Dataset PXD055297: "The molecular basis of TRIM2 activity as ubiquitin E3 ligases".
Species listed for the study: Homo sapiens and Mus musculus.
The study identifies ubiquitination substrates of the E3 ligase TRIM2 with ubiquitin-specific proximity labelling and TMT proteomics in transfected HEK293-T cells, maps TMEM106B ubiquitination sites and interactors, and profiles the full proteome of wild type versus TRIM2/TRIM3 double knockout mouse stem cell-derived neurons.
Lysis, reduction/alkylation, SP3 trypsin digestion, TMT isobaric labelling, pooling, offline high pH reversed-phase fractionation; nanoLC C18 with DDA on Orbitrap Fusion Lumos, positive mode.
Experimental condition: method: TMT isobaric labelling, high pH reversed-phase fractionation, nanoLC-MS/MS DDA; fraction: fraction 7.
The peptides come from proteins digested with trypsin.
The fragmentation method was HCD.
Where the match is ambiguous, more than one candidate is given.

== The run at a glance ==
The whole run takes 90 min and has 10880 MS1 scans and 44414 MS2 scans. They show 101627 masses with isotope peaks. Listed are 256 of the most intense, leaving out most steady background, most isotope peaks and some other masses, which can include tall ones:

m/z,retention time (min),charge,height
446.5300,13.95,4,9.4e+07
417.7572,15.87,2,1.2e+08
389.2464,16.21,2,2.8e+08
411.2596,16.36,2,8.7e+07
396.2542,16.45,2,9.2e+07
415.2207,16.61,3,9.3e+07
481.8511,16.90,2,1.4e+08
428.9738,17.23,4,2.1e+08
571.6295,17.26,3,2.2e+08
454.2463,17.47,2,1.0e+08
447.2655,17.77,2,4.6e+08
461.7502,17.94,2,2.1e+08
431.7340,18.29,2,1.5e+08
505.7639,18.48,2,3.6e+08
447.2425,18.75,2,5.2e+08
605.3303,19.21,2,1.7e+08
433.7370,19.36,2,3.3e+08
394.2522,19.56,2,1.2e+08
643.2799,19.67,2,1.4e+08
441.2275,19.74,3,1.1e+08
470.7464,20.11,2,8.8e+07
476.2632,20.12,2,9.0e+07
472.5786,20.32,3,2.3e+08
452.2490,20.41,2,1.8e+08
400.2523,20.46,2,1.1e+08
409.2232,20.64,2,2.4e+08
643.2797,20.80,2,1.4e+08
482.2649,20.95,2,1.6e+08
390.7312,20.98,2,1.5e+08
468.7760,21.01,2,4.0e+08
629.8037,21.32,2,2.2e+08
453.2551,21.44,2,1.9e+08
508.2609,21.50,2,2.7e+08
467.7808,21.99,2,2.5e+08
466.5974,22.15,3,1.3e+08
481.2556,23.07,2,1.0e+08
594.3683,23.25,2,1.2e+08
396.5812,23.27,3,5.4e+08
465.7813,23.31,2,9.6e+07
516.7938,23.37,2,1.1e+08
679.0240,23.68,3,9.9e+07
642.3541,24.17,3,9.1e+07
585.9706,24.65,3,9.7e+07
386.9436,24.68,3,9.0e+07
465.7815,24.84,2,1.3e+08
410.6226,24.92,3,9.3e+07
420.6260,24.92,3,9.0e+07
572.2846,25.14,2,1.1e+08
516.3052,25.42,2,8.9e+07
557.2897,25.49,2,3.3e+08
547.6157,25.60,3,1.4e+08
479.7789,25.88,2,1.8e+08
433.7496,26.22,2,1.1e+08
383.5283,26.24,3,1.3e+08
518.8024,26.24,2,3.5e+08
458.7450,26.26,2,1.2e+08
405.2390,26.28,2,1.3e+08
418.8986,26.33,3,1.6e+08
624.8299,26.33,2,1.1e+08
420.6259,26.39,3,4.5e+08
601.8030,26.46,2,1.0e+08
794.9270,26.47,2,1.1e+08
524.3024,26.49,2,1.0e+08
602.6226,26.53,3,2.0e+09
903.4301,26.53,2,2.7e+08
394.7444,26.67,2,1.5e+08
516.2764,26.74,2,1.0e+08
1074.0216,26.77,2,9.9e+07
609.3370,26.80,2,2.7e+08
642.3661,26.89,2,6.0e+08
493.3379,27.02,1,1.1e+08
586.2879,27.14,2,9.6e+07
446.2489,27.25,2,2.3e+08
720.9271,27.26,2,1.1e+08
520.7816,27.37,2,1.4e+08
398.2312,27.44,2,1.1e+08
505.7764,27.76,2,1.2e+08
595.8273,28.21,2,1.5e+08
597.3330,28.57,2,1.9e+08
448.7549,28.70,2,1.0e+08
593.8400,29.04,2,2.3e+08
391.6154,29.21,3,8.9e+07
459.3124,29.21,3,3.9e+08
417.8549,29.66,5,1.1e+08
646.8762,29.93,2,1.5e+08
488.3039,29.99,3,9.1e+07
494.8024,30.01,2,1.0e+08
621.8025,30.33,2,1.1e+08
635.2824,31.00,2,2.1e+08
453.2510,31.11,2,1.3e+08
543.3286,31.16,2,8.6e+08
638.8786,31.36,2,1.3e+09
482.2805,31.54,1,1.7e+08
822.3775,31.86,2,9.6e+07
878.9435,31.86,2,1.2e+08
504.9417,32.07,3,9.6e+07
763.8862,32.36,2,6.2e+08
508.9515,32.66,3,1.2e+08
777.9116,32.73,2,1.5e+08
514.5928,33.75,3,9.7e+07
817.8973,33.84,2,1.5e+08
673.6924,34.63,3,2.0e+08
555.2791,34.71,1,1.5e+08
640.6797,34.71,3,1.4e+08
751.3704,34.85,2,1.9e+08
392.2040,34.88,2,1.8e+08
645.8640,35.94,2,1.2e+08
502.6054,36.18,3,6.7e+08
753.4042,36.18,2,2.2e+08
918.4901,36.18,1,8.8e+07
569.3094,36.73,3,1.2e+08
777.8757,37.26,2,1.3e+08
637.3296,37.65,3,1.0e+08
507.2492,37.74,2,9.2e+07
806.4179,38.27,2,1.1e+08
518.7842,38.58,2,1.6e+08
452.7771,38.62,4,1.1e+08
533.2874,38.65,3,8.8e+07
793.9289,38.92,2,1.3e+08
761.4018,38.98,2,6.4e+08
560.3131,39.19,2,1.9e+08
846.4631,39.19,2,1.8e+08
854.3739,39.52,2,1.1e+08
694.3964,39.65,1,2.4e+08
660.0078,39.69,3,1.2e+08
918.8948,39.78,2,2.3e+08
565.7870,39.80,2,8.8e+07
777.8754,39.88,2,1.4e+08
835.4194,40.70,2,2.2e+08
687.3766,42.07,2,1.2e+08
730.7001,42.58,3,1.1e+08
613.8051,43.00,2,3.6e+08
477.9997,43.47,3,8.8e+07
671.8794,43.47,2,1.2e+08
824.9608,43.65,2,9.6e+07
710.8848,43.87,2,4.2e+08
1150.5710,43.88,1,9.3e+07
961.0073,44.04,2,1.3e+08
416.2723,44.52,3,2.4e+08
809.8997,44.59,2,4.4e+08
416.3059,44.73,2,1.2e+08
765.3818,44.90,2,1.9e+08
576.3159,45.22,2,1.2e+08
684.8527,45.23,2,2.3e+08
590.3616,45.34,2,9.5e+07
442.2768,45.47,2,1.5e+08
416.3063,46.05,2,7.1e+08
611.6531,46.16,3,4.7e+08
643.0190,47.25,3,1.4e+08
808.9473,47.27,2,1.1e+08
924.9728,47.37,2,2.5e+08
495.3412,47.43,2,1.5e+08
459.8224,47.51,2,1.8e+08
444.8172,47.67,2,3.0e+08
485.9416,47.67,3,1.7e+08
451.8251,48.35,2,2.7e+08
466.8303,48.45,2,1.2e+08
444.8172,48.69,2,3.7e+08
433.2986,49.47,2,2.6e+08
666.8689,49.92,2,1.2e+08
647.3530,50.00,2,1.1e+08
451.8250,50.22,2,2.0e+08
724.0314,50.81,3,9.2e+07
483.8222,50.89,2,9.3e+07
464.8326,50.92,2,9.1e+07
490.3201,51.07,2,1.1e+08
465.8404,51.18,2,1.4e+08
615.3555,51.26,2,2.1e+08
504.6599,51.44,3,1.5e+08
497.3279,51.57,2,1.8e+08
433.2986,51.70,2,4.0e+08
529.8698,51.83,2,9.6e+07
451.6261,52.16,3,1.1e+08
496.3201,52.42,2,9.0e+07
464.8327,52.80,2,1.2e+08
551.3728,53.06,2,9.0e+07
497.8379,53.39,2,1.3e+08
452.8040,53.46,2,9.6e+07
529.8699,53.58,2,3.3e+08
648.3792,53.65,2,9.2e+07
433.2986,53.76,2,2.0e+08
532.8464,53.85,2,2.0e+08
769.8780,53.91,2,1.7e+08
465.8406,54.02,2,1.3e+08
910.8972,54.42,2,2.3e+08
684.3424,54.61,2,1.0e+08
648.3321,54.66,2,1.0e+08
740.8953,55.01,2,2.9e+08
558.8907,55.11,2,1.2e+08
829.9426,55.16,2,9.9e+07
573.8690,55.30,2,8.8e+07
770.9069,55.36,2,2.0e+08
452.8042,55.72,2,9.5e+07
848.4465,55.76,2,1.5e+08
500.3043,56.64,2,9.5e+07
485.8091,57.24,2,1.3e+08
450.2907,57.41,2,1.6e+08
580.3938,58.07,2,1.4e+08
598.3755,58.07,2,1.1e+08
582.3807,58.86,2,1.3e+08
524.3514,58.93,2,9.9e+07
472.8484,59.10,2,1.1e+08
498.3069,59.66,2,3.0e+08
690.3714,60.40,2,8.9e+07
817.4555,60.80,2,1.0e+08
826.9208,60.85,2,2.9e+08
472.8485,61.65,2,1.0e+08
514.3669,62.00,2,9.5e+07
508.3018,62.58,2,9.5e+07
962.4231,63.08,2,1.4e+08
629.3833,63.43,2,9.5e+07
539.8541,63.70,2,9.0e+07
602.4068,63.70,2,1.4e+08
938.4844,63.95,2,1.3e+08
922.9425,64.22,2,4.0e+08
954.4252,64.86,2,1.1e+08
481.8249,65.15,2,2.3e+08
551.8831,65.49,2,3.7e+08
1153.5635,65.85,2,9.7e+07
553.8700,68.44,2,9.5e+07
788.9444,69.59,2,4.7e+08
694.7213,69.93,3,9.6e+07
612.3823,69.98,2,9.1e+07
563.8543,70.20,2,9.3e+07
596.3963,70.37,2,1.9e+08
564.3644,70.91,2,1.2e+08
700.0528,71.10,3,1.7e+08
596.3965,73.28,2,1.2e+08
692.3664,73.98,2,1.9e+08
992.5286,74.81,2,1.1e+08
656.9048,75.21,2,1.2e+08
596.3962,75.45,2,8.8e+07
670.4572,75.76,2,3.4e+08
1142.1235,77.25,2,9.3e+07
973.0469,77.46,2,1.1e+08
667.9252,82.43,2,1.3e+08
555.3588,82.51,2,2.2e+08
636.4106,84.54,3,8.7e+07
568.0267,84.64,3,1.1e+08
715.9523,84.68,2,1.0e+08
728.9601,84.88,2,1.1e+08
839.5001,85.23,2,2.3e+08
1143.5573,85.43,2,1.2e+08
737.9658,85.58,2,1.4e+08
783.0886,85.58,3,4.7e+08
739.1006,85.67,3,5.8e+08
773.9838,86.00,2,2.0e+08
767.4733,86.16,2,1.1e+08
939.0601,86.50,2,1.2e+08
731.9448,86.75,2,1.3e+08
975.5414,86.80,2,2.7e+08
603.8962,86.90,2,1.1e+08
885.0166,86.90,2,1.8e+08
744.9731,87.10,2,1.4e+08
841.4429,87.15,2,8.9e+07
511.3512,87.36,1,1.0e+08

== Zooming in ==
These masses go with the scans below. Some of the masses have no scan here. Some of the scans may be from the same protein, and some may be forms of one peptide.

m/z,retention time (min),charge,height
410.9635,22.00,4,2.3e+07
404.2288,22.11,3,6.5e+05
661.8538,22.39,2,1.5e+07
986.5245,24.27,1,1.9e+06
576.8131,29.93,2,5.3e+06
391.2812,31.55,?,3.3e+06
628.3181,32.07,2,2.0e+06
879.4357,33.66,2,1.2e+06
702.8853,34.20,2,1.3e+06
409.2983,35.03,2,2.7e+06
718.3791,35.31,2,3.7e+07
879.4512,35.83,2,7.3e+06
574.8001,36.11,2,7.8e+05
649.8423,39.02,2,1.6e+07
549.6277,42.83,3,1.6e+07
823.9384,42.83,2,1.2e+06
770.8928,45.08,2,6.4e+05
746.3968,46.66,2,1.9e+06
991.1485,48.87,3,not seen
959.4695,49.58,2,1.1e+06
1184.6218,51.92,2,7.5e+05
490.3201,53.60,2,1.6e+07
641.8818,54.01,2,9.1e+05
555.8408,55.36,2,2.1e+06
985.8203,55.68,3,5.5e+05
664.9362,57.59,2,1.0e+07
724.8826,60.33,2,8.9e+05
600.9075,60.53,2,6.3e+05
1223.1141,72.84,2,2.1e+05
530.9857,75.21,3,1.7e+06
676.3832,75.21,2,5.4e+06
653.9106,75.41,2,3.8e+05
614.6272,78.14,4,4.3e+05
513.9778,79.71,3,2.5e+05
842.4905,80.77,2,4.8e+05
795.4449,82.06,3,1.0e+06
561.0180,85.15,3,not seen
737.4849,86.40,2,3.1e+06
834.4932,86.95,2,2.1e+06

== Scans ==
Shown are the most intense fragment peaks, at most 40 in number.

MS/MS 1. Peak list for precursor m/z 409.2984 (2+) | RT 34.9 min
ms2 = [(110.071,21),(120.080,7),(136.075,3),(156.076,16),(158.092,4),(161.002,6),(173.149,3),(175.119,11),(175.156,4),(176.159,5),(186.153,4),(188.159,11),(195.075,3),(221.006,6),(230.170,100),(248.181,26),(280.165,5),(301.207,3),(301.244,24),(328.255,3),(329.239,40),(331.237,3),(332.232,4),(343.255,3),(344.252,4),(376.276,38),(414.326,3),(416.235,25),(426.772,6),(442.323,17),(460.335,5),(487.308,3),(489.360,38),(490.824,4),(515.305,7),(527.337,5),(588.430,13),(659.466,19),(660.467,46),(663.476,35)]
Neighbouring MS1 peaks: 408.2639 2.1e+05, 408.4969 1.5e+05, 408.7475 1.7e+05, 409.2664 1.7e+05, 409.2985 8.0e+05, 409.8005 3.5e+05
Interpretation: unknown

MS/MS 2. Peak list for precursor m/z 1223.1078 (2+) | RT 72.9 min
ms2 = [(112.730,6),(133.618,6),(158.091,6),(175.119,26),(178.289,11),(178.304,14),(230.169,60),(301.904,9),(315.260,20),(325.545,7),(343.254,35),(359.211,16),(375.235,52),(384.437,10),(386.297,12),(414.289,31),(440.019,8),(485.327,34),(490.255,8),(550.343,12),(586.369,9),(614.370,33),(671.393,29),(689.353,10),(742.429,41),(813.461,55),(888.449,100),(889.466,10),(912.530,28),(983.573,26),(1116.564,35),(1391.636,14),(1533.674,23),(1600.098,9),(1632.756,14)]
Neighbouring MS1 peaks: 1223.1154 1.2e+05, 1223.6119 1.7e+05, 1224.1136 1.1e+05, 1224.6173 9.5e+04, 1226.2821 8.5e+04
Interpretation: [+229.1629]-LAAEGAAVAAC[+57.0215]DLDGAAAQDTVR
Certainty: 90%
Protein: (3R)-3-hydroxyacyl-CoA dehydrogenase (Hsd17b8, P50171)
Marked peaks:
888.449 → y_9+
230.169 → whole tag
813.461 → b_7+
375.235 → y_3+
742.429 → b_6+
1116.564 → y_11+
343.254 → b_1+
485.327 → b_3+
614.370 → b_4+
414.289 → b_2+
671.393 → b_5+
912.530 → b_8+
983.573 → b_9+
175.119 → y_1+
1533.674 → y_15+
315.260 → a_1+
1391.636 → y_13+
1632.756 → y_16+
386.297 → a_2+
689.353 → y_6+
490.255 → y_4+
158.091 → y_1-NH3+

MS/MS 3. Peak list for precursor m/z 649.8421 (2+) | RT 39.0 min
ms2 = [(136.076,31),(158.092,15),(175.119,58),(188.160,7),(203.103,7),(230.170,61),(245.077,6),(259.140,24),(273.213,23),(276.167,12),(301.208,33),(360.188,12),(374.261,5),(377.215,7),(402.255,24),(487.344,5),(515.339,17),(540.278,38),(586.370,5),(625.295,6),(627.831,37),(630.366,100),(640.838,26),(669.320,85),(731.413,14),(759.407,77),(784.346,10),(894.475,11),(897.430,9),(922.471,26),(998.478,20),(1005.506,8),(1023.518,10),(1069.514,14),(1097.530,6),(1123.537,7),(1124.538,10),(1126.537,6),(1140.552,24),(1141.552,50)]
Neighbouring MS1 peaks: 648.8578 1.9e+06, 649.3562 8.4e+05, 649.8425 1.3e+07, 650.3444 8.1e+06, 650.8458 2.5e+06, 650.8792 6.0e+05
Interpretation: [+229.1629]-ATLDEYTTR
Certainty: 99%
Protein: Nuclear respiratory factor 1 (Nrf1, Q9WU00)
Marked peaks:
630.366 → b_4+
669.320 → y_5+
759.407 → b_5+
230.170 → whole tag
175.119 → y_1+
540.278 → y_4+
301.208 → b_1+
136.076 → immonium Y
922.471 → b_6+
640.838 → p-H2O++
259.140 → y_2-NH3+
402.255 → b_2+
273.213 → a_1+
998.478 → y_8+
515.339 → b_3+
158.092 → y_1-NH3+
731.413 → a_5+
276.167 → y_2+
360.188 → y_3-NH3+
894.475 → a_6+
1023.518 → b_7+
784.346 → y_6+
897.430 → y_7+
1005.506 → b_7-H2O+
377.215 → y_3+
203.103 → internal TT
245.077 → internal DE
374.261 → a_2+
487.344 → a_3+

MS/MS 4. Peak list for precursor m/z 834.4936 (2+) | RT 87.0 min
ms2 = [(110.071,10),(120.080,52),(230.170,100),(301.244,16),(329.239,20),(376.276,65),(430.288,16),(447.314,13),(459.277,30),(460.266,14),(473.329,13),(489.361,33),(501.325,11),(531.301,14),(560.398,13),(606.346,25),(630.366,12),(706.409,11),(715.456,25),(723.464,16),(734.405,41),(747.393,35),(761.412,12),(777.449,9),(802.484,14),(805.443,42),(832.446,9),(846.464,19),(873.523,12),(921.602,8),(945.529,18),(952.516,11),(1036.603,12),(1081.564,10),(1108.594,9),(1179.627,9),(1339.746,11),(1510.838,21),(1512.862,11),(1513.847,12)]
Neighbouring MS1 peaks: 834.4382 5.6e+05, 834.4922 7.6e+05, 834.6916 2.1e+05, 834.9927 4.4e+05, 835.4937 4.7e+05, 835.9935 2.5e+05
Interpretation: [+229.1629]-VTAMDVVYALK[+229.1629]
Certainty: 99%
Protein: Histone H4 (H4c1, P62806)
Marked peaks:
230.170 → whole tag
376.276 → y_1+
747.393 → b_5+
489.361 → y_2+
329.239 → b_1+
846.464 → b_6+
945.529 → b_7+
723.464 → y_4+
430.288 → b_2+
301.244 → a_1+
473.329 → a_3+
560.398 → y_3+
501.325 → b_3+
1339.746 → y_10+
1108.594 → b_8+
1179.627 → b_9+
921.602 → y_6+

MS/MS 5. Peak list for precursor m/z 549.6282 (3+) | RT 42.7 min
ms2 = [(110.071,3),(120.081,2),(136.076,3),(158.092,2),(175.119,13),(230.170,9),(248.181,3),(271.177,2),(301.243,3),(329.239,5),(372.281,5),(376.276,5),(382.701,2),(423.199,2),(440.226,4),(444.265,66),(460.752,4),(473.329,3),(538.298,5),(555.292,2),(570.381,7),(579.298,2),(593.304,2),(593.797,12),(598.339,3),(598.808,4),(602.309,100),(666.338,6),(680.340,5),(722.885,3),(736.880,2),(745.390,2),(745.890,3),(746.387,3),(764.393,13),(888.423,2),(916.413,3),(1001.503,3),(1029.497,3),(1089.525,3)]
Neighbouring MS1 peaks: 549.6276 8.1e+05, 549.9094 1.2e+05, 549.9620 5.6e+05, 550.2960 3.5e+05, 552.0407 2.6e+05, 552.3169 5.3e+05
Interpretation: [+229.1629]-VDPGERPESYLR
Certainty: 99%
Protein: Zinc transporter ZIP6 (Slc39a6, Q8C145)
Marked peaks:
602.309 → y_10++
444.265 → b_2+
764.393 → y_6+
175.119 → y_1+
593.797 → y_10-NH3++
230.170 → whole tag
329.239 → b_1+
538.298 → y_4+
680.340 → b_10++
440.226 → internal PGER
460.752 → y_7++
598.808 → b_9++
598.339 → b_4+
301.243 → a_1+
136.076 → immonium Y
1089.525 → y_9-NH3+
746.387 → y_6-H2O+
593.304 → y_10-H2O++
158.092 → y_1-NH3+
382.701 → y_6++
555.292 → b_8++
271.177 → y_2-NH3+
736.880 → b_11++

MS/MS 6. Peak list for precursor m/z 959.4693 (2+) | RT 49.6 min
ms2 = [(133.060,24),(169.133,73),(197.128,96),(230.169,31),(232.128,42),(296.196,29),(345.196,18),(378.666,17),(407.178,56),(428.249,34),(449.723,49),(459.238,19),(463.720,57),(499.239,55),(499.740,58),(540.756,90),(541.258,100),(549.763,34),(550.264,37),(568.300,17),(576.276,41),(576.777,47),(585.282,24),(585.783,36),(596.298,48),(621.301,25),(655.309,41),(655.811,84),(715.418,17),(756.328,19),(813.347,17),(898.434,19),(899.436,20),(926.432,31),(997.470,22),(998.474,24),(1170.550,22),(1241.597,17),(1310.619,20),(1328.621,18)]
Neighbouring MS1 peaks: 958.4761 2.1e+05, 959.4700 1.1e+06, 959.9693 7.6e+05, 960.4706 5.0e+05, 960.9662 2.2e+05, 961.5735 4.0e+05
Interpretation: [+229.1629]-DNHC[+57.0215]GLATAASYPVVN
Certainty: 99%
Protein: Procathepsin L (Ctsl, P06797)
Marked peaks:
541.258 → b_8-H2O++ 13C
197.128 → internal PV
540.756 → b_8-H2O++
169.133 → internal PV-CO
596.298 → b_3+
576.777 → b_9-H2O++ 13C
232.128 → y_2+
576.276 → b_9-H2O++
655.309 → b_11-H2O++
550.264 → b_8++ 13C
549.763 → b_8++
428.249 → y_4+
230.169 → whole tag
926.432 → b_6+
296.196 → internal PVV
133.060 → y_1+
585.282 → b_9++
998.474 → b_7+ 13C
997.470 → b_7+
899.436 → a_6+ 13C
898.434 → a_6+
756.328 → b_4+
459.238 → b_2+
345.196 → b_1+
568.300 → a_3+
813.347 → b_5+

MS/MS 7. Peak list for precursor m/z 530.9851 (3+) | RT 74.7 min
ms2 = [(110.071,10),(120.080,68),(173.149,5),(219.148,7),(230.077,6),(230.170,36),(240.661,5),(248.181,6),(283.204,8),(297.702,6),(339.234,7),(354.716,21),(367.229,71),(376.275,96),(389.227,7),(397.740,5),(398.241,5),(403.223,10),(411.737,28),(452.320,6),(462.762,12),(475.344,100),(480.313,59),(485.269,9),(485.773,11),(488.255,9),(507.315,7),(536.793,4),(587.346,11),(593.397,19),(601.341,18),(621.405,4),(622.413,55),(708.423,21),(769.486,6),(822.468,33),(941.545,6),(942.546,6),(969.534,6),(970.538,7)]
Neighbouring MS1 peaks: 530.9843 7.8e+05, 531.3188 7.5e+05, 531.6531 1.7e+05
Interpretation: [+229.1629]-HIIDNFFVK[+229.1629]
Certainty: 99%
Protein: Transcription intermediary factor 1-alpha (Trim24, Q64127)
Marked peaks:
475.344 → y_2+
376.275 → y_1+
367.229 → b_1+
120.080 → immonium F
480.313 → b_2+
622.413 → y_3+
230.170 → whole tag
822.468 → b_5+
411.737 → b_5++
708.423 → b_4+
354.716 → b_4++
593.397 → b_3+
485.773 → b_6++ 13C
403.223 → b_5-NH3++
110.071 → immonium H
485.269 → b_6++
339.234 → a_1+
970.538 → b_6+ 13C
942.546 → a_6+ 13C
969.534 → b_6+
230.077 → internal DN
452.320 → a_2+
769.486 → y_4+
941.545 → a_6+
240.661 → b_2++

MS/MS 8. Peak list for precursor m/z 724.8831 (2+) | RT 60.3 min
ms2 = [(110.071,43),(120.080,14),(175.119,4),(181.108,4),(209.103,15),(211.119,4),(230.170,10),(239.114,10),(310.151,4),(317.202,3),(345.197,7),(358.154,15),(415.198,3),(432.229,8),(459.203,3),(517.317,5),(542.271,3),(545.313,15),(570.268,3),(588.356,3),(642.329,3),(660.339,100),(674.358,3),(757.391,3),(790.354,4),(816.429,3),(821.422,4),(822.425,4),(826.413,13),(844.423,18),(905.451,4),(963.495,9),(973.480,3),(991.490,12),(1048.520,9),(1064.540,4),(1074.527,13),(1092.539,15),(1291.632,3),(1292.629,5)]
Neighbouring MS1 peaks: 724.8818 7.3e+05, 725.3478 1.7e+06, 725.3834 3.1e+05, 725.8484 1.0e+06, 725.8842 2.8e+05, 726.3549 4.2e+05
Interpretation: [+229.1629]-SIDEFPEINR
Certainty: 90%
Protein: GATOR1 complex protein DEPDC5 (Depdc5, P61460)
Marked peaks:
545.313 → b_3+
120.080 → immonium F
230.170 → whole tag
517.317 → a_3+
175.119 → y_1+
822.425 → b_5+ 13C
821.422 → b_5+
317.202 → b_1+
674.358 → b_4+
757.391 → y_6-H2O+

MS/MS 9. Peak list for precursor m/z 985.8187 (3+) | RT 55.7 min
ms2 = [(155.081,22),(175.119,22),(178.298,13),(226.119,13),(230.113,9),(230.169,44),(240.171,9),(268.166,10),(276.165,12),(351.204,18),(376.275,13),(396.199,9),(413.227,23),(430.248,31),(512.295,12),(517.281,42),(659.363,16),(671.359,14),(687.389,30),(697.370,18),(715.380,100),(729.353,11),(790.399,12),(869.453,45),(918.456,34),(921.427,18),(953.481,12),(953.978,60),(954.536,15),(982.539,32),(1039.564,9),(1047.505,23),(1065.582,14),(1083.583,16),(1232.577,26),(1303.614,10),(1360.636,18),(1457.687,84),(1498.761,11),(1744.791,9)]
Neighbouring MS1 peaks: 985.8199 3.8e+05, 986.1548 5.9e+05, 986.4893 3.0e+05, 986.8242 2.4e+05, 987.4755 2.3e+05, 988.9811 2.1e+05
Interpretation: [+229.1629]-AESPTPGLTQGTEPGAGQEGAMFVHTR
Certainty: 99%
Protein: Vacuolar fusion protein MON1 homolog A (Mon1a, Q6PDG8)
Marked peaks:
715.380 → b_5+
1457.687 → y_14+
869.453 → b_7+
230.169 → whole tag
517.281 → b_3+
918.456 → y_8+
982.539 → b_8+
430.248 → b_2+
687.389 → a_5+
1232.577 → y_11+
413.227 → y_3+
1047.505 → y_9+
155.081 → internal PG
175.119 → y_1+
697.370 → b_5-H2O+
1360.636 → y_13+
1083.583 → b_9+
659.363 → y_5+
954.536 → a_8+
1065.582 → b_9-H2O+
226.119 → internal PGA
276.165 → y_2+
512.295 → y_4+
790.399 → y_6+
1498.761 → b_13+
729.353 → y_14++
1303.614 → y_12+
268.166 → internal PGL
1744.791 → y_17+
230.113 → internal TQ
396.199 → y_3-NH3+

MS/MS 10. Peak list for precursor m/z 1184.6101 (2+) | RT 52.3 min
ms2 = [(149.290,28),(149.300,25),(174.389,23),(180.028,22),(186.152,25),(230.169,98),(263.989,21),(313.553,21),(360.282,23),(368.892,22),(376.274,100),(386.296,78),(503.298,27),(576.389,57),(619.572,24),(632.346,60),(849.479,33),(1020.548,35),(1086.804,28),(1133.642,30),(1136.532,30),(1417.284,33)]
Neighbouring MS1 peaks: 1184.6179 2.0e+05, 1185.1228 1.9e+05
Interpretation: [+229.1629]-SSVESSENSVLGNSADTVK[+229.1629]
Certainty: 90%
Protein: Centrosomal protein of 97 kDa (Cep97, Q9CZ62)
Marked peaks:
376.274 → y_1+
230.169 → whole tag
632.346 → b_4+
576.389 → y_3+
1020.548 → y_8+
849.479 → y_6+
1136.532 → b_9+
1133.642 → y_9+
503.298 → b_3+

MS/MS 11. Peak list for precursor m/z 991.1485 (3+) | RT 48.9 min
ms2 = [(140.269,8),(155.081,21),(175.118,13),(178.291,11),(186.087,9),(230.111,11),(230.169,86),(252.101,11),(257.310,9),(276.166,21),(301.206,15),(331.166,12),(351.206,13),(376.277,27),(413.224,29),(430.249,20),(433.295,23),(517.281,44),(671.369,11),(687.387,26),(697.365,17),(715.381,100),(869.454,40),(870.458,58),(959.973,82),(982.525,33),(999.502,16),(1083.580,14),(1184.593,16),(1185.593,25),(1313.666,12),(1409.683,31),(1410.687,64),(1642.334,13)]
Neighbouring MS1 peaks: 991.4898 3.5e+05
Compared with scan 9, this peptide measures about 15.99 Da heavier. Recurring here: that scan's b_2+, b_3+, b_5+, b_7+, b_9+, y_1+, y_2+ and y_3+.
Interpretation: [+229.1629]-AESPTPGLTQGTEPGAGQEGAM[+15.9949]FVHTR
Certainty: 90%
Protein: Vacuolar fusion protein MON1 homolog A (Mon1a, Q6PDG8)
Marked peaks:
715.381 → b_5+
230.169 → whole tag
870.458 → y_8-CH4SO+
517.281 → b_3+
869.454 → b_7+
1409.683 → y_14-CH4SO+
413.224 → y_3+
687.387 → a_5+
276.166 → y_2+
430.249 → b_2+
697.365 → b_5-H2O+
999.502 → y_9-CH4SO+
301.206 → b_1+
1083.580 → b_9+
175.118 → y_1+
186.087 → internal GAG

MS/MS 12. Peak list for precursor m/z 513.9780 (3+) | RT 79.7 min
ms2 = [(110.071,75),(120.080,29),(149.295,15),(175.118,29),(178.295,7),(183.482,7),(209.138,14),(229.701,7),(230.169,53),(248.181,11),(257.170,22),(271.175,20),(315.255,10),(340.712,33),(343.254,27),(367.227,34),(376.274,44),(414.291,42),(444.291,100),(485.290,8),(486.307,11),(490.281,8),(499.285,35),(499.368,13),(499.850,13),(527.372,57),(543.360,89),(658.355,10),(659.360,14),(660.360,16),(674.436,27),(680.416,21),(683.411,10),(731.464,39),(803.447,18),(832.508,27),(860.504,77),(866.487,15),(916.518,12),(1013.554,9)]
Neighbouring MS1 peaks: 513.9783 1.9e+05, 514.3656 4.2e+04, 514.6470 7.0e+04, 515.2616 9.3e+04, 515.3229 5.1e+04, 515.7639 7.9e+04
Interpretation: [+229.1629]-LALFGEHVGVLR
Certainty: 99%
Protein: RNA polymerase II-associated protein 1 (Rpap1, Q80TE0)
Marked peaks:
444.291 → y_4+
543.360 → y_5+
860.504 → b_6+
110.071 → immonium H
527.372 → b_3+
230.169 → whole tag
414.291 → b_2+
731.464 → b_5+
499.285 → b_7++
340.712 → y_6++
175.118 → y_1+
120.080 → immonium F
832.508 → a_6+
674.436 → b_4+
343.254 → b_1+
680.416 → y_6+
271.175 → y_2-NH3+
866.487 → y_8+
315.255 → a_1+
683.411 → b_11++
1013.554 → y_9+
490.281 → b_7-H2O++

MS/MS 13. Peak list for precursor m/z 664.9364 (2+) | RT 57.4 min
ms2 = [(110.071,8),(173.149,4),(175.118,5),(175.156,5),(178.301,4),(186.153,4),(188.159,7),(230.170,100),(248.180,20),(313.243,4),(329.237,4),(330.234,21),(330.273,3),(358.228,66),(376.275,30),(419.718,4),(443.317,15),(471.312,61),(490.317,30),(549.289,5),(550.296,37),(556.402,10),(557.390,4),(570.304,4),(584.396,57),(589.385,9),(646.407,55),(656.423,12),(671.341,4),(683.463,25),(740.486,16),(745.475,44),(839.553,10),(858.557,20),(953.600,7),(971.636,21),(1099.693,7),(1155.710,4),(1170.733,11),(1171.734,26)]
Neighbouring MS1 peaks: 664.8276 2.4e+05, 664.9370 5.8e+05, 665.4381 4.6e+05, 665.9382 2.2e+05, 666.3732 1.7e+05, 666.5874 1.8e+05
Interpretation: [+229.1629]-QLIVGVNK[+229.1629]
Certainty: 90%
Lower-ranked matches: [+229.1629]-QILVGVNK[+229.1629], 5%
Protein: Elongation factor 1-alpha 1 (Eef1a1, P10126) (or a close relative)
Marked peaks (first sequence):
230.170 → whole tag
358.228 → b_1+
471.312 → b_2+
584.396 → b_3+
646.407 → y_4+
745.475 → y_5+
376.275 → y_1+
490.317 → y_2+
683.463 → b_4+
330.234 → a_1+
971.636 → y_7+
858.557 → y_6+
740.486 → b_5+
443.317 → a_2+
656.423 → p-NH3++
839.553 → b_6+
556.402 → a_3+
589.385 → y_3+
953.600 → b_7+

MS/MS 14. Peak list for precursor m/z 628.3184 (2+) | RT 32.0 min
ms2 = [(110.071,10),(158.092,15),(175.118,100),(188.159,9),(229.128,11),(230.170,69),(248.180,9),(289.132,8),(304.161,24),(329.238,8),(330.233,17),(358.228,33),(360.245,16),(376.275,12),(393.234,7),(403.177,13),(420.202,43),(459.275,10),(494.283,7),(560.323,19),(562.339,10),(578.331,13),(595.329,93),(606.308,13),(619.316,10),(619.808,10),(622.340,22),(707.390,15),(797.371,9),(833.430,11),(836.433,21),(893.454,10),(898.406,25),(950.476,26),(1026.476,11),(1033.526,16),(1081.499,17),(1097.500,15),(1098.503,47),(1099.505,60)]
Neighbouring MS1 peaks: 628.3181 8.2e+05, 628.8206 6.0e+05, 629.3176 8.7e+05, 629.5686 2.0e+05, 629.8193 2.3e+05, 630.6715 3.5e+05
Interpretation: [+229.1629]-QTTFEGGMR
Certainty: 99%
Protein: N-acetylgalactosamine-6-sulfatase (Galns, Q571E4)
Marked peaks:
175.118 → y_1+
230.170 → whole tag
420.202 → y_4+
358.228 → b_1+
950.476 → b_7+
898.406 → y_8+
836.433 → b_5+
560.323 → b_3+
330.233 → a_1+
707.390 → b_4+
158.092 → y_1-NH3+
403.177 → y_4-NH3+
619.316 → p-H2O++
459.275 → b_2+
619.808 → p-NH3++
893.454 → b_6+
289.132 → y_2-NH3+

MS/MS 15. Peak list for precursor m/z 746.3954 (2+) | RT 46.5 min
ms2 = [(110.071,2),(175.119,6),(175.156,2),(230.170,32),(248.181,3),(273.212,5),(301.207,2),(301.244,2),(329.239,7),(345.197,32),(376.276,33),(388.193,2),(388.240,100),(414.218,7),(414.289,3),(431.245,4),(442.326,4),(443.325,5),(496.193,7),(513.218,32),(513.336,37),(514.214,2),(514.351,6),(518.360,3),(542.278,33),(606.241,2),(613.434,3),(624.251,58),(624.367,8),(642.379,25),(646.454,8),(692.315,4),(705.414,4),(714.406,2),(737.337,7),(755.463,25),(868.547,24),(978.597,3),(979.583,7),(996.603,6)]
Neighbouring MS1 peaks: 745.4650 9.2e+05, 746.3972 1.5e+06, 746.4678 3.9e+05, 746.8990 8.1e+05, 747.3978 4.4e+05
Interpretation: [+229.1629]-DC[+47.9847]QLLEHK[+229.1629]
Certainty: 90%
Protein: Transcription intermediary factor 1-alpha (Trim24, Q64127) (or a close relative)
Marked peaks:
624.251 → b_3+
513.336 → y_2+
376.276 → y_1+
345.197 → b_1+
230.170 → whole tag
755.463 → y_4+
642.379 → y_3+
868.547 → y_5+
624.367 → y_3-H2O+
979.583 → y_6-NH3+
737.337 → b_4+
496.193 → b_2+
996.603 → y_6+
978.597 → y_6-H2O+
110.071 → immonium H
606.241 → b_3-H2O+

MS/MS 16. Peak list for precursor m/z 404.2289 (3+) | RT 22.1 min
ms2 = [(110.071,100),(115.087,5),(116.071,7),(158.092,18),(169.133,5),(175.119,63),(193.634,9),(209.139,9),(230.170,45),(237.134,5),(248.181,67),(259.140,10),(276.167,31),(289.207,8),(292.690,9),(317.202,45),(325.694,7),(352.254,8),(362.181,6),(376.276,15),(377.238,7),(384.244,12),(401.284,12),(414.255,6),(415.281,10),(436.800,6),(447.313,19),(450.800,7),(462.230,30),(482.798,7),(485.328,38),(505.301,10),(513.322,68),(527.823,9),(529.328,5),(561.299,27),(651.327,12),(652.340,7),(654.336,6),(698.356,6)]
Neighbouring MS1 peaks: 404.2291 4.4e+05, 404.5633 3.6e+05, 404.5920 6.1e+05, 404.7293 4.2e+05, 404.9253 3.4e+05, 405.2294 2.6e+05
Interpretation: [+229.1629]-SPVHVGETR
Certainty: 95%
Protein: Transcription intermediary factor 1-alpha (Trim24, Q64127)
Marked peaks:
110.071 → immonium H
513.322 → b_3+
175.119 → y_1+
317.202 → b_1+
230.170 → whole tag
485.328 → a_3+
276.167 → y_2+
462.230 → y_4+
561.299 → y_5+
158.092 → y_1-NH3+
259.140 → y_2-NH3+
209.139 → internal VH-CO
289.207 → a_1+
325.694 → b_4++
698.356 → y_6+
414.255 → b_2+
237.134 → internal VH

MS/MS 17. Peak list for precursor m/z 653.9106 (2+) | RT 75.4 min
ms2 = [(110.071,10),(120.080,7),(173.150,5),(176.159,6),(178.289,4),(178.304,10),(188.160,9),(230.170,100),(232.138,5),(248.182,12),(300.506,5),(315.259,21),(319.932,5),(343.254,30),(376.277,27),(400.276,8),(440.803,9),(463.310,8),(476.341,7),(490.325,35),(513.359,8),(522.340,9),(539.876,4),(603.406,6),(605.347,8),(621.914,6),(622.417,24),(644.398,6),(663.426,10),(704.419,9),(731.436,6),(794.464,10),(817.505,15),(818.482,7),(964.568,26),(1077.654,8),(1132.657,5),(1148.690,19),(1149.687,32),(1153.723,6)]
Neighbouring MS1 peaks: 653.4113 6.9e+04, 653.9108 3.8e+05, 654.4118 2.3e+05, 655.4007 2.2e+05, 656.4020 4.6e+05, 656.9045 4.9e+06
Interpretation: [+229.1629]-LFLVNN[+0.9840]K[+229.1629]
Certainty: 75%
Lower-ranked matches: [+229.1629]-LFLVN[+0.9840]NK[+229.1629], 20%
Protein: Protein phosphatase 1 regulatory subunit 7 (Ppp1r7, Q3UM45)
Marked peaks (first sequence):
230.170 → whole tag
490.325 → b_2+
343.254 → b_1+
376.277 → y_1+
964.568 → y_6+
315.259 → a_1+
817.505 → y_5+
704.419 → y_4+
605.347 → y_3+
120.080 → immonium F
603.406 → b_3+
Probably co-isolated: [+229.1629]-IGLMSLSK[+229.1629]/2 at m/z 653.91, with b_2+ 400.276, y_2+ 463.310, b_3+ 513.359, b_4+ 644.398, y_4+ 663.426, b_5+ 731.436, y_5+ 794.464

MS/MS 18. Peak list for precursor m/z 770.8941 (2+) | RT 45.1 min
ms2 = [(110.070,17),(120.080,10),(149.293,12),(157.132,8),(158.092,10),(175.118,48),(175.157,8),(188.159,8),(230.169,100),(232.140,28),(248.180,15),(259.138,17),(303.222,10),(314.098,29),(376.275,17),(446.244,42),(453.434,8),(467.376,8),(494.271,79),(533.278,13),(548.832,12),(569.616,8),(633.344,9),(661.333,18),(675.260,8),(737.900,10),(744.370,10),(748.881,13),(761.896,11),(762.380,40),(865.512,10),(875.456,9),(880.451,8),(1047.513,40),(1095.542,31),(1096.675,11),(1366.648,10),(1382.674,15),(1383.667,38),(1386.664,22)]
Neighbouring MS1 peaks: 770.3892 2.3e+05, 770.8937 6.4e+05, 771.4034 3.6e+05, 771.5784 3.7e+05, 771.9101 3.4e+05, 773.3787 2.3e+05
Interpretation: [+229.1629]-TDSQTIGDFATR
Certainty: 99%
Protein: Growth factor receptor bound protein 2-associated protein 1 (Gab1, A0A1B0GS41)
Marked peaks:
230.169 → whole tag
494.271 → y_4+
175.118 → y_1+
446.244 → b_2+
1047.513 → b_8+
762.380 → b_5+
1095.542 → y_10+
661.333 → b_4+
259.138 → y_2-NH3+
533.278 → b_3+
158.092 → y_1-NH3+
303.222 → a_1+
120.080 → immonium F
744.370 → b_5-H2O+
875.456 → b_6+
880.451 → y_8+

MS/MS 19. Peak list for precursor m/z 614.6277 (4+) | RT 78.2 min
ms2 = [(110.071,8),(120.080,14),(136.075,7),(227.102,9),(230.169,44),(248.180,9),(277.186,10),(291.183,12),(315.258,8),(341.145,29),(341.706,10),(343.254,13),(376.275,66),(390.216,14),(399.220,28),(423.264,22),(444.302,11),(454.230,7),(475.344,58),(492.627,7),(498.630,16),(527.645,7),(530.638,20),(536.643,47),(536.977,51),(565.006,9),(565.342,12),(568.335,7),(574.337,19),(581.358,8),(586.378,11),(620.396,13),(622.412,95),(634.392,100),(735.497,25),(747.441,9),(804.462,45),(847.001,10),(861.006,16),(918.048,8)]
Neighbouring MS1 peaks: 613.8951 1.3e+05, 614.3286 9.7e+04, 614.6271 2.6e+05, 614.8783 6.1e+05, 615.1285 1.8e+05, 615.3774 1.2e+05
Interpretation: [+229.1629]-LTHTDLK[+229.1629]PENILFVK[+229.1629]
Certainty: 99%
Protein: Dual specificity protein kinase CLK1 (Clk1, P22518) (or a close relative)
Marked peaks:
634.392 → b_7++
622.412 → y_3+
376.275 → y_1+
475.344 → y_2+
536.977 → b_10+++ 13C
536.643 → b_10+++
804.462 → b_10++
230.169 → whole tag
341.145 → internal PEN
399.220 → b_5++
735.497 → y_4+
423.264 → b_7+++
574.337 → b_11+++
498.630 → b_9+++
861.006 → b_11++
390.216 → b_5-H2O++
120.080 → immonium F
343.254 → b_1+
291.183 → b_3++
444.302 → b_2+
586.378 → internal DLK[+229.1629]
341.706 → b_4++
747.441 → b_9++
227.102 → internal PE
315.258 → a_1+
110.071 → immonium H
581.358 → b_3+
454.230 → internal PENI

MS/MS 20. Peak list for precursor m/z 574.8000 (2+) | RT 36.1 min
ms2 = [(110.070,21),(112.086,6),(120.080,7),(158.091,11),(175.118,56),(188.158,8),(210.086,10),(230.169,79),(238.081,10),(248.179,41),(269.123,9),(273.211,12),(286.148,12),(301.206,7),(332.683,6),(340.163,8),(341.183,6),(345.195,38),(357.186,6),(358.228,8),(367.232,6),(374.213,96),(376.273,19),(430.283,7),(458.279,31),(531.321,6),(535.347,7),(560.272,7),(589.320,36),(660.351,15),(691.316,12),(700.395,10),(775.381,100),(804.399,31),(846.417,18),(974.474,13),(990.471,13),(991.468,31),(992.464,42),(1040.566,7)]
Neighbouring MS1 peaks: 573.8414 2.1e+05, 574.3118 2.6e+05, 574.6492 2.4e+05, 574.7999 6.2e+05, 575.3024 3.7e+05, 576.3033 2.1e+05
Interpretation: [+229.1629]-DLMADAQR
Certainty: 99%
Protein: Arylsulfatase A (Arsa, P50428)
Marked peaks:
775.381 → b_5+
374.213 → y_3+
230.169 → whole tag
175.118 → y_1+
345.195 → b_1+
589.320 → b_3+
458.279 → b_2+
804.399 → y_7+
846.417 → b_6+
660.351 → b_4+
974.474 → b_7+
286.148 → y_2-NH3+
691.316 → y_6+
158.091 → y_1-NH3+
430.283 → a_2+
560.272 → y_5+
357.186 → y_3-NH3+
112.086 → immonium R-NH3

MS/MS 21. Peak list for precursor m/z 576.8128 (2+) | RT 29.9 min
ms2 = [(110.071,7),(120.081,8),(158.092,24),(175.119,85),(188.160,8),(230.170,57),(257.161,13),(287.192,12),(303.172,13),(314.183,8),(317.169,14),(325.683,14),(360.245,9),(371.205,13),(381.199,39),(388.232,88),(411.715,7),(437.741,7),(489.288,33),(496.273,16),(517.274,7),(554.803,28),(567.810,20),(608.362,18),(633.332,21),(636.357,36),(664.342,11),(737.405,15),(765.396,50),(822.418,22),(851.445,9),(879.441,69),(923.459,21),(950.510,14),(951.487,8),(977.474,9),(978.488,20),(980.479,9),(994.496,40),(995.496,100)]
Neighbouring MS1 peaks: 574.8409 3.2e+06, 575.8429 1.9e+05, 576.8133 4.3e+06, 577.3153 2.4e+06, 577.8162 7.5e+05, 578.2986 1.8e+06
Interpretation: [+229.1629]-GTTFEGGVR
Certainty: 99%
Protein: Arylsulfatase A (Arsa, P50428)
Marked peaks:
175.119 → y_1+
879.441 → b_7+
230.170 → whole tag
765.396 → b_5+
636.357 → b_4+
489.288 → b_3+
158.092 → y_1-NH3+
822.418 → b_6+
567.810 → p-H2O++
608.362 → a_4+
737.405 → a_5+
371.205 → y_4-NH3+
257.161 → y_2-NH3+
287.192 → b_1+
664.342 → y_6+
851.445 → a_7+
360.245 → a_2+
120.081 → immonium F
314.183 → y_3-NH3+
517.274 → y_5+

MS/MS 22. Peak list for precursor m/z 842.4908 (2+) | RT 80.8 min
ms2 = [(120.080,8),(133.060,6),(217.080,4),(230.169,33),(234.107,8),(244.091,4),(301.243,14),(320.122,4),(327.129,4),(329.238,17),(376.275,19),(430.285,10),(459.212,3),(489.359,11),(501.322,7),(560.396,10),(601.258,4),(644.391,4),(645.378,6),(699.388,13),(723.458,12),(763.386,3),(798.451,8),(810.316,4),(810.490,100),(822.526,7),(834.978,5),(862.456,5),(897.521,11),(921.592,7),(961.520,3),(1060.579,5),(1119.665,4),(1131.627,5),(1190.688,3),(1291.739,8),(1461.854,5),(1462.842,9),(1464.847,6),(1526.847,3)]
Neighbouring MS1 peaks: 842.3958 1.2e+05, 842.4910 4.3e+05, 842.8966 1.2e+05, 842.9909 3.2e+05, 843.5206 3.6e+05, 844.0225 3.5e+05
Against scan 4, the neutral mass is about 15.99 Da heavier. Shared peaks include that scan's b_1+, b_2+, b_3+, y_1+, y_2+, y_3+, y_4+ and y_6+. Moved by the same mass: that scan's b_5+ to 763.386, b_6+ to 862.456, b_7+ to 961.520.
Interpretation: [+229.1629]-VTAM[+15.9949]DVVYALK[+229.1629]
Certainty: 99%
Protein: Histone H4 (H4c1, P62806)
Marked peaks:
810.490 → p-CH4SO++
230.169 → whole tag
376.275 → y_1+
329.238 → b_1+
301.243 → a_1+
699.388 → b_5-CH4SO+
723.458 → y_4+
489.359 → y_2+
897.521 → b_7-CH4SO+
430.285 → b_2+
560.396 → y_3+
798.451 → b_6-CH4SO+
1291.739 → y_10-CH4SO+
501.322 → b_3+
921.592 → y_6+
822.526 → y_5+
862.456 → b_6+
1131.627 → b_9-CH4SO+
1060.579 → b_8-CH4SO+
1119.665 → y_8-CH4SO+
1190.688 → y_9-CH4SO+
763.386 → b_5+
961.520 → b_7+

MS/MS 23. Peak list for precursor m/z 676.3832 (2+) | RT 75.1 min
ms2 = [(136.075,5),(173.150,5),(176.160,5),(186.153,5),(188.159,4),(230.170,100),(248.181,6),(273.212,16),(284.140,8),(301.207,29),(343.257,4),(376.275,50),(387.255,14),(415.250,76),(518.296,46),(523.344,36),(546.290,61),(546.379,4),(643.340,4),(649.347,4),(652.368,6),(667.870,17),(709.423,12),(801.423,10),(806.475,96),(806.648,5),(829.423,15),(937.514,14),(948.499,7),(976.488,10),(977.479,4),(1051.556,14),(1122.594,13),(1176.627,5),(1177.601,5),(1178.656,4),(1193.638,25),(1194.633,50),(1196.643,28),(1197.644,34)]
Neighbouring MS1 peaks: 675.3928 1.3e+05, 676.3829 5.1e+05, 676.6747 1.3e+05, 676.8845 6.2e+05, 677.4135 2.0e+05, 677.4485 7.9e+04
Interpretation: [+229.1629]-ANMPWFK[+229.1629]
Certainty: 99%
Protein: Elongation factor 1-alpha 1 (Eef1a1, P10126) (or a close relative)
Marked peaks:
230.170 → whole tag
806.475 → y_4+
415.250 → b_2+
546.290 → b_3+
376.275 → y_1+
518.296 → a_3+
523.344 → y_2+
301.207 → b_1+
667.870 → p-NH3++
273.212 → a_1+
829.423 → b_5+
1051.556 → y_6+
937.514 → y_5+
387.255 → a_2+
709.423 → y_3+
801.423 → a_5+
976.488 → b_6+
284.140 → internal PW
948.499 → a_6+
643.340 → b_4+

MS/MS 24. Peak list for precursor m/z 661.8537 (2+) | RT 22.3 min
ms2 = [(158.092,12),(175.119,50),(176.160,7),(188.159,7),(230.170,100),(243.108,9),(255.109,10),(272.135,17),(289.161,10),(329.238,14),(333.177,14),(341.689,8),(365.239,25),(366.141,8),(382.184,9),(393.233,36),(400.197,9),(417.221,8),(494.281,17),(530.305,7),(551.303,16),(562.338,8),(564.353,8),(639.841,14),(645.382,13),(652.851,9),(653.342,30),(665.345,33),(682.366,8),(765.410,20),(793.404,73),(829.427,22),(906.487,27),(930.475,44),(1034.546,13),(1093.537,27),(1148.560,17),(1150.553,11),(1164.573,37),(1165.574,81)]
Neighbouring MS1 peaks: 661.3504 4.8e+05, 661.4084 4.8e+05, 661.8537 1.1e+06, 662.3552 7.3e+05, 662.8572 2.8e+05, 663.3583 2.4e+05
Interpretation: [+229.1629]-YTGNQIQNR
Certainty: 99%
Protein: Transcription intermediary factor 1-alpha (Trim24, Q64127)
Marked peaks:
230.170 → whole tag
793.404 → b_5+
175.119 → y_1+
930.475 → y_8+
393.233 → b_1+
665.345 → b_4+
653.342 → p-NH3++
906.487 → b_6+
365.239 → a_1+
829.427 → y_7+
765.410 → a_5+
272.135 → y_2-NH3+
494.281 → b_2+
551.303 → b_3+
1034.546 → b_7+
158.092 → y_1-NH3+
289.161 → y_2+
652.851 → p-H2O++
400.197 → y_3-NH3+
243.108 → internal NQ
417.221 → y_3+
530.305 → y_4+

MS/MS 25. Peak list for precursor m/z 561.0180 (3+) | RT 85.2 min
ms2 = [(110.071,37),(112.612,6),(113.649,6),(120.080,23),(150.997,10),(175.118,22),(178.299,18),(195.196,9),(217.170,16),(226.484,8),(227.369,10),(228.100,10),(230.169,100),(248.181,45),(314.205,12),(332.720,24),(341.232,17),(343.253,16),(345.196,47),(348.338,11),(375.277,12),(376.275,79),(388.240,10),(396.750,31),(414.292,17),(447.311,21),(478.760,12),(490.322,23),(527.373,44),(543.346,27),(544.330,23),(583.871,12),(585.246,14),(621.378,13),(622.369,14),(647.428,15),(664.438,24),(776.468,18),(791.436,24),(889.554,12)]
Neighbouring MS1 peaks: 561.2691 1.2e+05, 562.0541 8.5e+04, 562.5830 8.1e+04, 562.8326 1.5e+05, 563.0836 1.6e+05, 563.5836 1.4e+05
Interpretation: [+229.1629]-ALLHQLESLAK[+229.1629]
Certainty: 98%
Protein: Transcription intermediary factor 1-alpha (Trim24, Q64127)
Marked peaks:
230.169 → whole tag
376.275 → y_1+
527.373 → b_3+
110.071 → immonium H
396.750 → b_5++
332.720 → b_4++
664.438 → b_4+
447.311 → y_2+
776.468 → y_5+
414.292 → b_2+
647.428 → y_4+
889.554 → y_6+
388.240 → b_5-NH3++

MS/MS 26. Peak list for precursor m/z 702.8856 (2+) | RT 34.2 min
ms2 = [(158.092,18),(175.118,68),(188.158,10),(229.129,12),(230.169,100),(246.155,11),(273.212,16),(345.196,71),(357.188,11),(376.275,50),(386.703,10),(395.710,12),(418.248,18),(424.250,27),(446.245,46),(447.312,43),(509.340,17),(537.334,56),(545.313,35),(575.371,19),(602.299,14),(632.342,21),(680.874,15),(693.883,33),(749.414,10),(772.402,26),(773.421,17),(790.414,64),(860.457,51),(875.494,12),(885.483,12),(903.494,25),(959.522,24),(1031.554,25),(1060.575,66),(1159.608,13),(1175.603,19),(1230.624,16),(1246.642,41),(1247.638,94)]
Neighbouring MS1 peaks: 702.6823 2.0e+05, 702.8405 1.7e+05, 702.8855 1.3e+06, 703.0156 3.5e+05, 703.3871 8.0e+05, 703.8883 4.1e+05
Interpretation: [+229.1629]-DTVSASLQQAR
Certainty: 99%
Protein: Vacuolar fusion protein MON1 homolog A (Mon1a, Q6PDG8)
Marked peaks:
230.169 → whole tag
345.196 → b_1+
175.118 → y_1+
1060.575 → y_10+
790.414 → b_6+
860.457 → y_8+
446.245 → b_2+
545.313 → b_3+
693.883 → p-H2O++
772.402 → b_6-H2O+
1031.554 → b_8+
903.494 → b_7+
959.522 → y_9+
632.342 → b_4+
418.248 → a_2+
158.092 → y_1-NH3+
773.421 → y_7+
1159.608 → b_9+
885.483 → b_7-H2O+
229.129 → y_2-NH3+
246.155 → y_2+
357.188 → y_3-NH3+

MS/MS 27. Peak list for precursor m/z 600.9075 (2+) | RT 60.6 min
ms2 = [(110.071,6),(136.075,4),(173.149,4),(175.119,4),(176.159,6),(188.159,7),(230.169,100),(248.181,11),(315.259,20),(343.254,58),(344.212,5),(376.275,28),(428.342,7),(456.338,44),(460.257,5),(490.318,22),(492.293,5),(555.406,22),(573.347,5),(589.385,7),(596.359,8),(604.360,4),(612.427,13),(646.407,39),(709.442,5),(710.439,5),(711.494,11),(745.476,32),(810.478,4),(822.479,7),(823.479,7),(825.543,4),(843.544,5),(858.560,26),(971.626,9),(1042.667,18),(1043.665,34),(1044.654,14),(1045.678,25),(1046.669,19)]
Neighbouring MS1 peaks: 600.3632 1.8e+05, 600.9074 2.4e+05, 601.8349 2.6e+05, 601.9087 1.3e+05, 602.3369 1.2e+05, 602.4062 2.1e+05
Relative to scan 13, this peptide measures about 128.06 Da lighter. Recurring here: that scan's y_1+, y_2+, y_3+, y_4+, y_5+ and y_6+. Moved by the same mass: that scan's b_2+ to 343.254 (b_1+ here), b_3+ to 456.338 (b_2+ here), b_4+ to 555.406 (b_3+ here), b_5+ to 612.427 (b_4+ here), b_6+ to 711.494 (b_5+ here).
Interpretation: [+229.1629]-LIVGVNK[+229.1629]
Certainty: 95%
Protein: Elongation factor 1-alpha 1 (Eef1a1, P10126) (or a close relative)
Marked peaks:
230.169 → whole tag
343.254 → b_1+
456.338 → b_2+
646.407 → y_4+
745.476 → y_5+
376.275 → y_1+
858.560 → y_6+
555.406 → b_3+
490.318 → y_2+
315.259 → a_1+
612.427 → b_4+
711.494 → b_5+
428.342 → a_2+
589.385 → y_3+
825.543 → b_6+

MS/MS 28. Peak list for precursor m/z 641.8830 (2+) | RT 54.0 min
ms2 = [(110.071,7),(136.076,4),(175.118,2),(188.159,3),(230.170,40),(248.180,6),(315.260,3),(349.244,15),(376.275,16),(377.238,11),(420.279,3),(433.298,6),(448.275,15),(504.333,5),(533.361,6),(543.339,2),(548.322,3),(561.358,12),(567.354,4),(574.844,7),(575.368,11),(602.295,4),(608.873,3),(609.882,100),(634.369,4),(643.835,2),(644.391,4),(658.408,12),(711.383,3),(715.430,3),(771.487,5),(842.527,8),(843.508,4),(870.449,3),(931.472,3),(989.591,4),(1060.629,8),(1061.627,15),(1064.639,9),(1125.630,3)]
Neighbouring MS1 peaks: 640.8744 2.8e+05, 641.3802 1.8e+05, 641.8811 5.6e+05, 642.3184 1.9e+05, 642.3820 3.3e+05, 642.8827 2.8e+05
Interpretation: [+229.1629]-FALM[+15.9949]AQK[+229.1629]
Certainty: 98%
Protein: Complex I assembly factor ACAD9, mitochondrial (Acad9, Q8JZN5)
Marked peaks:
609.882 → p-CH4SO++
230.170 → whole tag
376.275 → y_1+
448.275 → b_2+
349.244 → a_1+
561.358 → b_3+
658.408 → y_4-CH4SO+
377.238 → b_1+
575.368 → y_3+
842.527 → y_6-CH4SO+
533.361 → a_3+
504.333 → y_2+
771.487 → y_5-CH4SO+
644.391 → b_4-CH4SO+
420.279 → a_2+
715.430 → b_5-CH4SO+

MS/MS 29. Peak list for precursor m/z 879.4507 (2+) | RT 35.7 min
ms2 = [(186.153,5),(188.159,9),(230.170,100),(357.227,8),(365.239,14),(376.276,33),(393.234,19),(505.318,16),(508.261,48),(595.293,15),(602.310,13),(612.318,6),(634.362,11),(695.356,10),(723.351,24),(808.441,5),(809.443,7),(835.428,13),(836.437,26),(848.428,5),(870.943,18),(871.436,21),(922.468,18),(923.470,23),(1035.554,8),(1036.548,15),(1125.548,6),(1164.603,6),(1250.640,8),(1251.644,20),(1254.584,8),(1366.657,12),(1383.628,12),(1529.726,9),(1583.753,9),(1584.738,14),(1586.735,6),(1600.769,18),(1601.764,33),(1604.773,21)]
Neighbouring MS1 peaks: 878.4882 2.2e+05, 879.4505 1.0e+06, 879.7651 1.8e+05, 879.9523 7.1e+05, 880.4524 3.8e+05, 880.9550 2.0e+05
Interpretation: [+229.1629]-YDSQLSSNEEK[+229.1629]
Certainty: 99%
Protein: Zinc transporter ZIP6 (Slc39a6, Q8C145)
Marked peaks:
230.170 → whole tag
508.261 → b_2+
376.276 → y_1+
836.437 → b_5+
723.351 → b_4+
923.470 → b_6+
393.234 → b_1+
870.943 → p-NH3++
922.468 → y_6+
505.318 → y_2+
595.293 → b_3+
365.239 → a_1+
634.362 → y_3+
695.356 → a_4+
1250.640 → y_9+
1035.554 → y_7+
808.441 → a_5+

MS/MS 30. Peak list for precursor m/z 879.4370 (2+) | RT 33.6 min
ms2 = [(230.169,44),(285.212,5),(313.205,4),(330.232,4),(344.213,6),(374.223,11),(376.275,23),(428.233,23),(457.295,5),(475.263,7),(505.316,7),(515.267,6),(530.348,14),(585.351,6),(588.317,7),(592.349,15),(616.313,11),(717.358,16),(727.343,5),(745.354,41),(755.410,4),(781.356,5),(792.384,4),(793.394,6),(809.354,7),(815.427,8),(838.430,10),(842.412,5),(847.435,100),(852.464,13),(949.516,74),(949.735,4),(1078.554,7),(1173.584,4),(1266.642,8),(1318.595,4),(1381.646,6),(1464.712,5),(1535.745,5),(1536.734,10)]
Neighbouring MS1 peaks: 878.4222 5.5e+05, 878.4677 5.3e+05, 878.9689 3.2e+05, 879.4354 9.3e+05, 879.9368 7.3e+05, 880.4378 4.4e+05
Interpretation: [+229.1629]-M[+15.9949]DSTEPPYSQ[+0.9840]K[+229.1629]
Certainty: 99%
Protein: Elongation factor 1-alpha 1 (Eef1a1, P10126) (or a close relative)
Marked peaks:
847.435 → p-CH4SO++
949.516 → y_6+
230.169 → whole tag
745.354 → b_5-CH4SO+
376.275 → y_1+
428.233 → b_2-CH4SO+
592.349 → y_3+
852.464 → y_5+
616.313 → b_4-CH4SO+
1266.642 → y_9+
1078.554 → y_7+
475.263 → y_6++
505.316 → y_2+
809.354 → b_5+
515.267 → b_3-CH4SO+
842.412 → b_6-CH4SO+
781.356 → a_5+
1318.595 → b_10-CH4SO+
755.410 → y_4+

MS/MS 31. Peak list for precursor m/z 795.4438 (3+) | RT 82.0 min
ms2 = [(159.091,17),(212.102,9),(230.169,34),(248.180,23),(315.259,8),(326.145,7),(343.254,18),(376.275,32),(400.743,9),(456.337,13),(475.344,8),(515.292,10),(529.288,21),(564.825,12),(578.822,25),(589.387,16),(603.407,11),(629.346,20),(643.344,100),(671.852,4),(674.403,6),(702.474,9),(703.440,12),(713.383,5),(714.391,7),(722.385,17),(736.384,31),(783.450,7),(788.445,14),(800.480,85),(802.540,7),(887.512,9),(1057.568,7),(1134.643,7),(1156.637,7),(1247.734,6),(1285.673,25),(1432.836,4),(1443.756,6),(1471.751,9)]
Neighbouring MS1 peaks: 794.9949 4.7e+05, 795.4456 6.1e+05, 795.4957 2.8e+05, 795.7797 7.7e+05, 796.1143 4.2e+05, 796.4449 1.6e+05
Interpretation: none found
Some peaks fit a peptide that may have been co-isolated: [+229.1629]-IIFVVGGPGSGK[+229.1629]/2 at m/z 794.99, with y_1+ 376.275, b_2+ 456.337, b_3+ 603.407, y_5+ 674.403, b_4+ 702.474, y_7+ 788.445, y_8+ 887.512

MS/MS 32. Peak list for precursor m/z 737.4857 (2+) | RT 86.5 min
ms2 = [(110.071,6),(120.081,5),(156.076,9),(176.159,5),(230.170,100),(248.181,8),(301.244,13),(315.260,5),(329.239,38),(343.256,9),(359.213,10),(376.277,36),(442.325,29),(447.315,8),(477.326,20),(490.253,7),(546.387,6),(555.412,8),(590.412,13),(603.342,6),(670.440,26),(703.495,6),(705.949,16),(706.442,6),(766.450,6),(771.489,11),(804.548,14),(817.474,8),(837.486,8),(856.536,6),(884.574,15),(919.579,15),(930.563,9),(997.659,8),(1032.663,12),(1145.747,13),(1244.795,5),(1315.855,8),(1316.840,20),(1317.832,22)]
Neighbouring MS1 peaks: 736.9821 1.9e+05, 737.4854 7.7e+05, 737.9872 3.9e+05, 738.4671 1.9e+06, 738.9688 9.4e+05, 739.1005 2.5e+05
Interpretation: [+229.1629]-VIIDTLITK[+229.1629]
Certainty: 99%
Protein: Transcription intermediary factor 1-alpha (Trim24, Q64127)
Marked peaks:
230.170 → whole tag
329.239 → b_1+
376.277 → y_1+
442.325 → b_2+
670.440 → b_4+
477.326 → y_2+
884.574 → b_6+
919.579 → y_6+
804.548 → y_5+
590.412 → y_3+
301.244 → a_1+
1145.747 → y_8+
1032.663 → y_7+
771.489 → b_5+
555.412 → b_3+
997.659 → b_7+
703.495 → y_4+

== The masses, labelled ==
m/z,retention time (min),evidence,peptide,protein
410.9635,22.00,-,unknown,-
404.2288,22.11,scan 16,[+229.1629]-SPVHVGETR,Trim24
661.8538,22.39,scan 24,[+229.1629]-YTGNQIQNR,Trim24
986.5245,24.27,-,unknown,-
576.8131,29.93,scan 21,[+229.1629]-GTTFEGGVR,Arsa
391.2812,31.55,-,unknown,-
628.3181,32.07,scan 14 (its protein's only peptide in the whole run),[+229.1629]-QTTFEGGMR,Galns (rests on one peptide)
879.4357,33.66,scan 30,[+229.1629]-M[+15.9949]DSTEPPYSQ[+0.9840]K[+229.1629],Eef1a1 (or a close relative)
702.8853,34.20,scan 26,[+229.1629]-DTVSASLQQAR,Mon1a
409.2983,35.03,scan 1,unknown,-
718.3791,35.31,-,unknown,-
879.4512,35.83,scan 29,[+229.1629]-YDSQLSSNEEK[+229.1629],Slc39a6
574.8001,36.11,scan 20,[+229.1629]-DLMADAQR,Arsa
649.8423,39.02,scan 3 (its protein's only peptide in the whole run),[+229.1629]-ATLDEYTTR,Nrf1 (rests on one peptide)
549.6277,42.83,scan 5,[+229.1629]-VDPGERPESYLR,Slc39a6
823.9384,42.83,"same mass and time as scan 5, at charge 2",[+229.1629]-VDPGERPESYLR,Slc39a6
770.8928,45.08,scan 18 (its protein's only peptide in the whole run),[+229.1629]-TDSQTIGDFATR,Gab1 (rests on one peptide)
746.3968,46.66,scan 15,[+229.1629]-DC[+47.9847]QLLEHK[+229.1629],Trim24 (or a close relative)
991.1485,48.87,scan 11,[+229.1629]-AESPTPGLTQGTEPGAGQEGAM[+15.9949]FVHTR,Mon1a
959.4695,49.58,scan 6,[+229.1629]-DNHC[+57.0215]GLATAASYPVVN,Ctsl
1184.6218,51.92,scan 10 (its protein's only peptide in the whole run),[+229.1629]-SSVESSENSVLGNSADTVK[+229.1629],Cep97 (rests on one peptide)
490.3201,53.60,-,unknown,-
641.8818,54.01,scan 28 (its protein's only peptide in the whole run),[+229.1629]-FALM[+15.9949]AQK[+229.1629],Acad9 (rests on one peptide)
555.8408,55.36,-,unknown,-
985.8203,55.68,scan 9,[+229.1629]-AESPTPGLTQGTEPGAGQEGAMFVHTR,Mon1a
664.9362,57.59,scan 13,[+229.1629]-QLIVGVNK[+229.1629],Eef1a1 (or a close relative)
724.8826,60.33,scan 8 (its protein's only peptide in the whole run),[+229.1629]-SIDEFPEINR,Depdc5 (rests on one peptide)
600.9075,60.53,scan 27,[+229.1629]-LIVGVNK[+229.1629],Eef1a1 (or a close relative)
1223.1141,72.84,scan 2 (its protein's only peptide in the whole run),[+229.1629]-LAAEGAAVAAC[+57.0215]DLDGAAAQDTVR,Hsd17b8 (rests on one peptide)
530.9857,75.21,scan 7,[+229.1629]-HIIDNFFVK[+229.1629],Trim24
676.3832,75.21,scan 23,[+229.1629]-ANMPWFK[+229.1629],Eef1a1 (or a close relative)
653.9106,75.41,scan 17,[+229.1629]-LFLVNN[+0.9840]K[+229.1629] (site uncertain),Ppp1r7
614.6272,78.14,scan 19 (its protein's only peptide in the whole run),[+229.1629]-LTHTDLK[+229.1629]PENILFVK[+229.1629],Clk1 (or a close relative) (rests on one peptide)
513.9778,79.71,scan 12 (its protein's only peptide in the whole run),[+229.1629]-LALFGEHVGVLR,Rpap1 (rests on one peptide)
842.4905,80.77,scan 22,[+229.1629]-VTAM[+15.9949]DVVYALK[+229.1629],H4c1
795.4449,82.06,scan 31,unknown,-
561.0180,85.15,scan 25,[+229.1629]-ALLHQLESLAK[+229.1629],Trim24
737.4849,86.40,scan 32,[+229.1629]-VIIDTLITK[+229.1629],Trim24
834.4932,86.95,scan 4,[+229.1629]-VTAMDVVYALK[+229.1629],H4c1

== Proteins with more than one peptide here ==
- Scans 5 and 29: 2 peptides of Zinc transporter ZIP6 (Slc39a6, Q8C145). These scans cover residues 483-505 of its 765 residues.
- Scans 7, 15, 16, 24, 25 and 32: 6 peptides of Transcription intermediary factor 1-alpha (Trim24, Q64127). These scans cover residues 138-146, 245-252, 268-276, 286-294, 326-336 and 812-820 of its 1051 residues. 1 of the peptides could also come from a close relative.
- Scans 9, 11 and 26: 2 peptides of Vacuolar fusion protein MON1 homolog A (Mon1a, Q6PDG8). These scans cover residues 29-55 and 305-315 of its 556 residues.
- Scans 13, 23, 27 and 30: 4 peptides of Elongation factor 1-alpha 1 (Eef1a1, P10126). These scans cover residues 147-165 and 206-212 of its 462 residues. Each could also come from a close relative.
- Scans 20 and 21: 2 peptides of Arylsulfatase A (Arsa, P50428). These scans cover residues 206-213 and 302-310 of its 506 residues.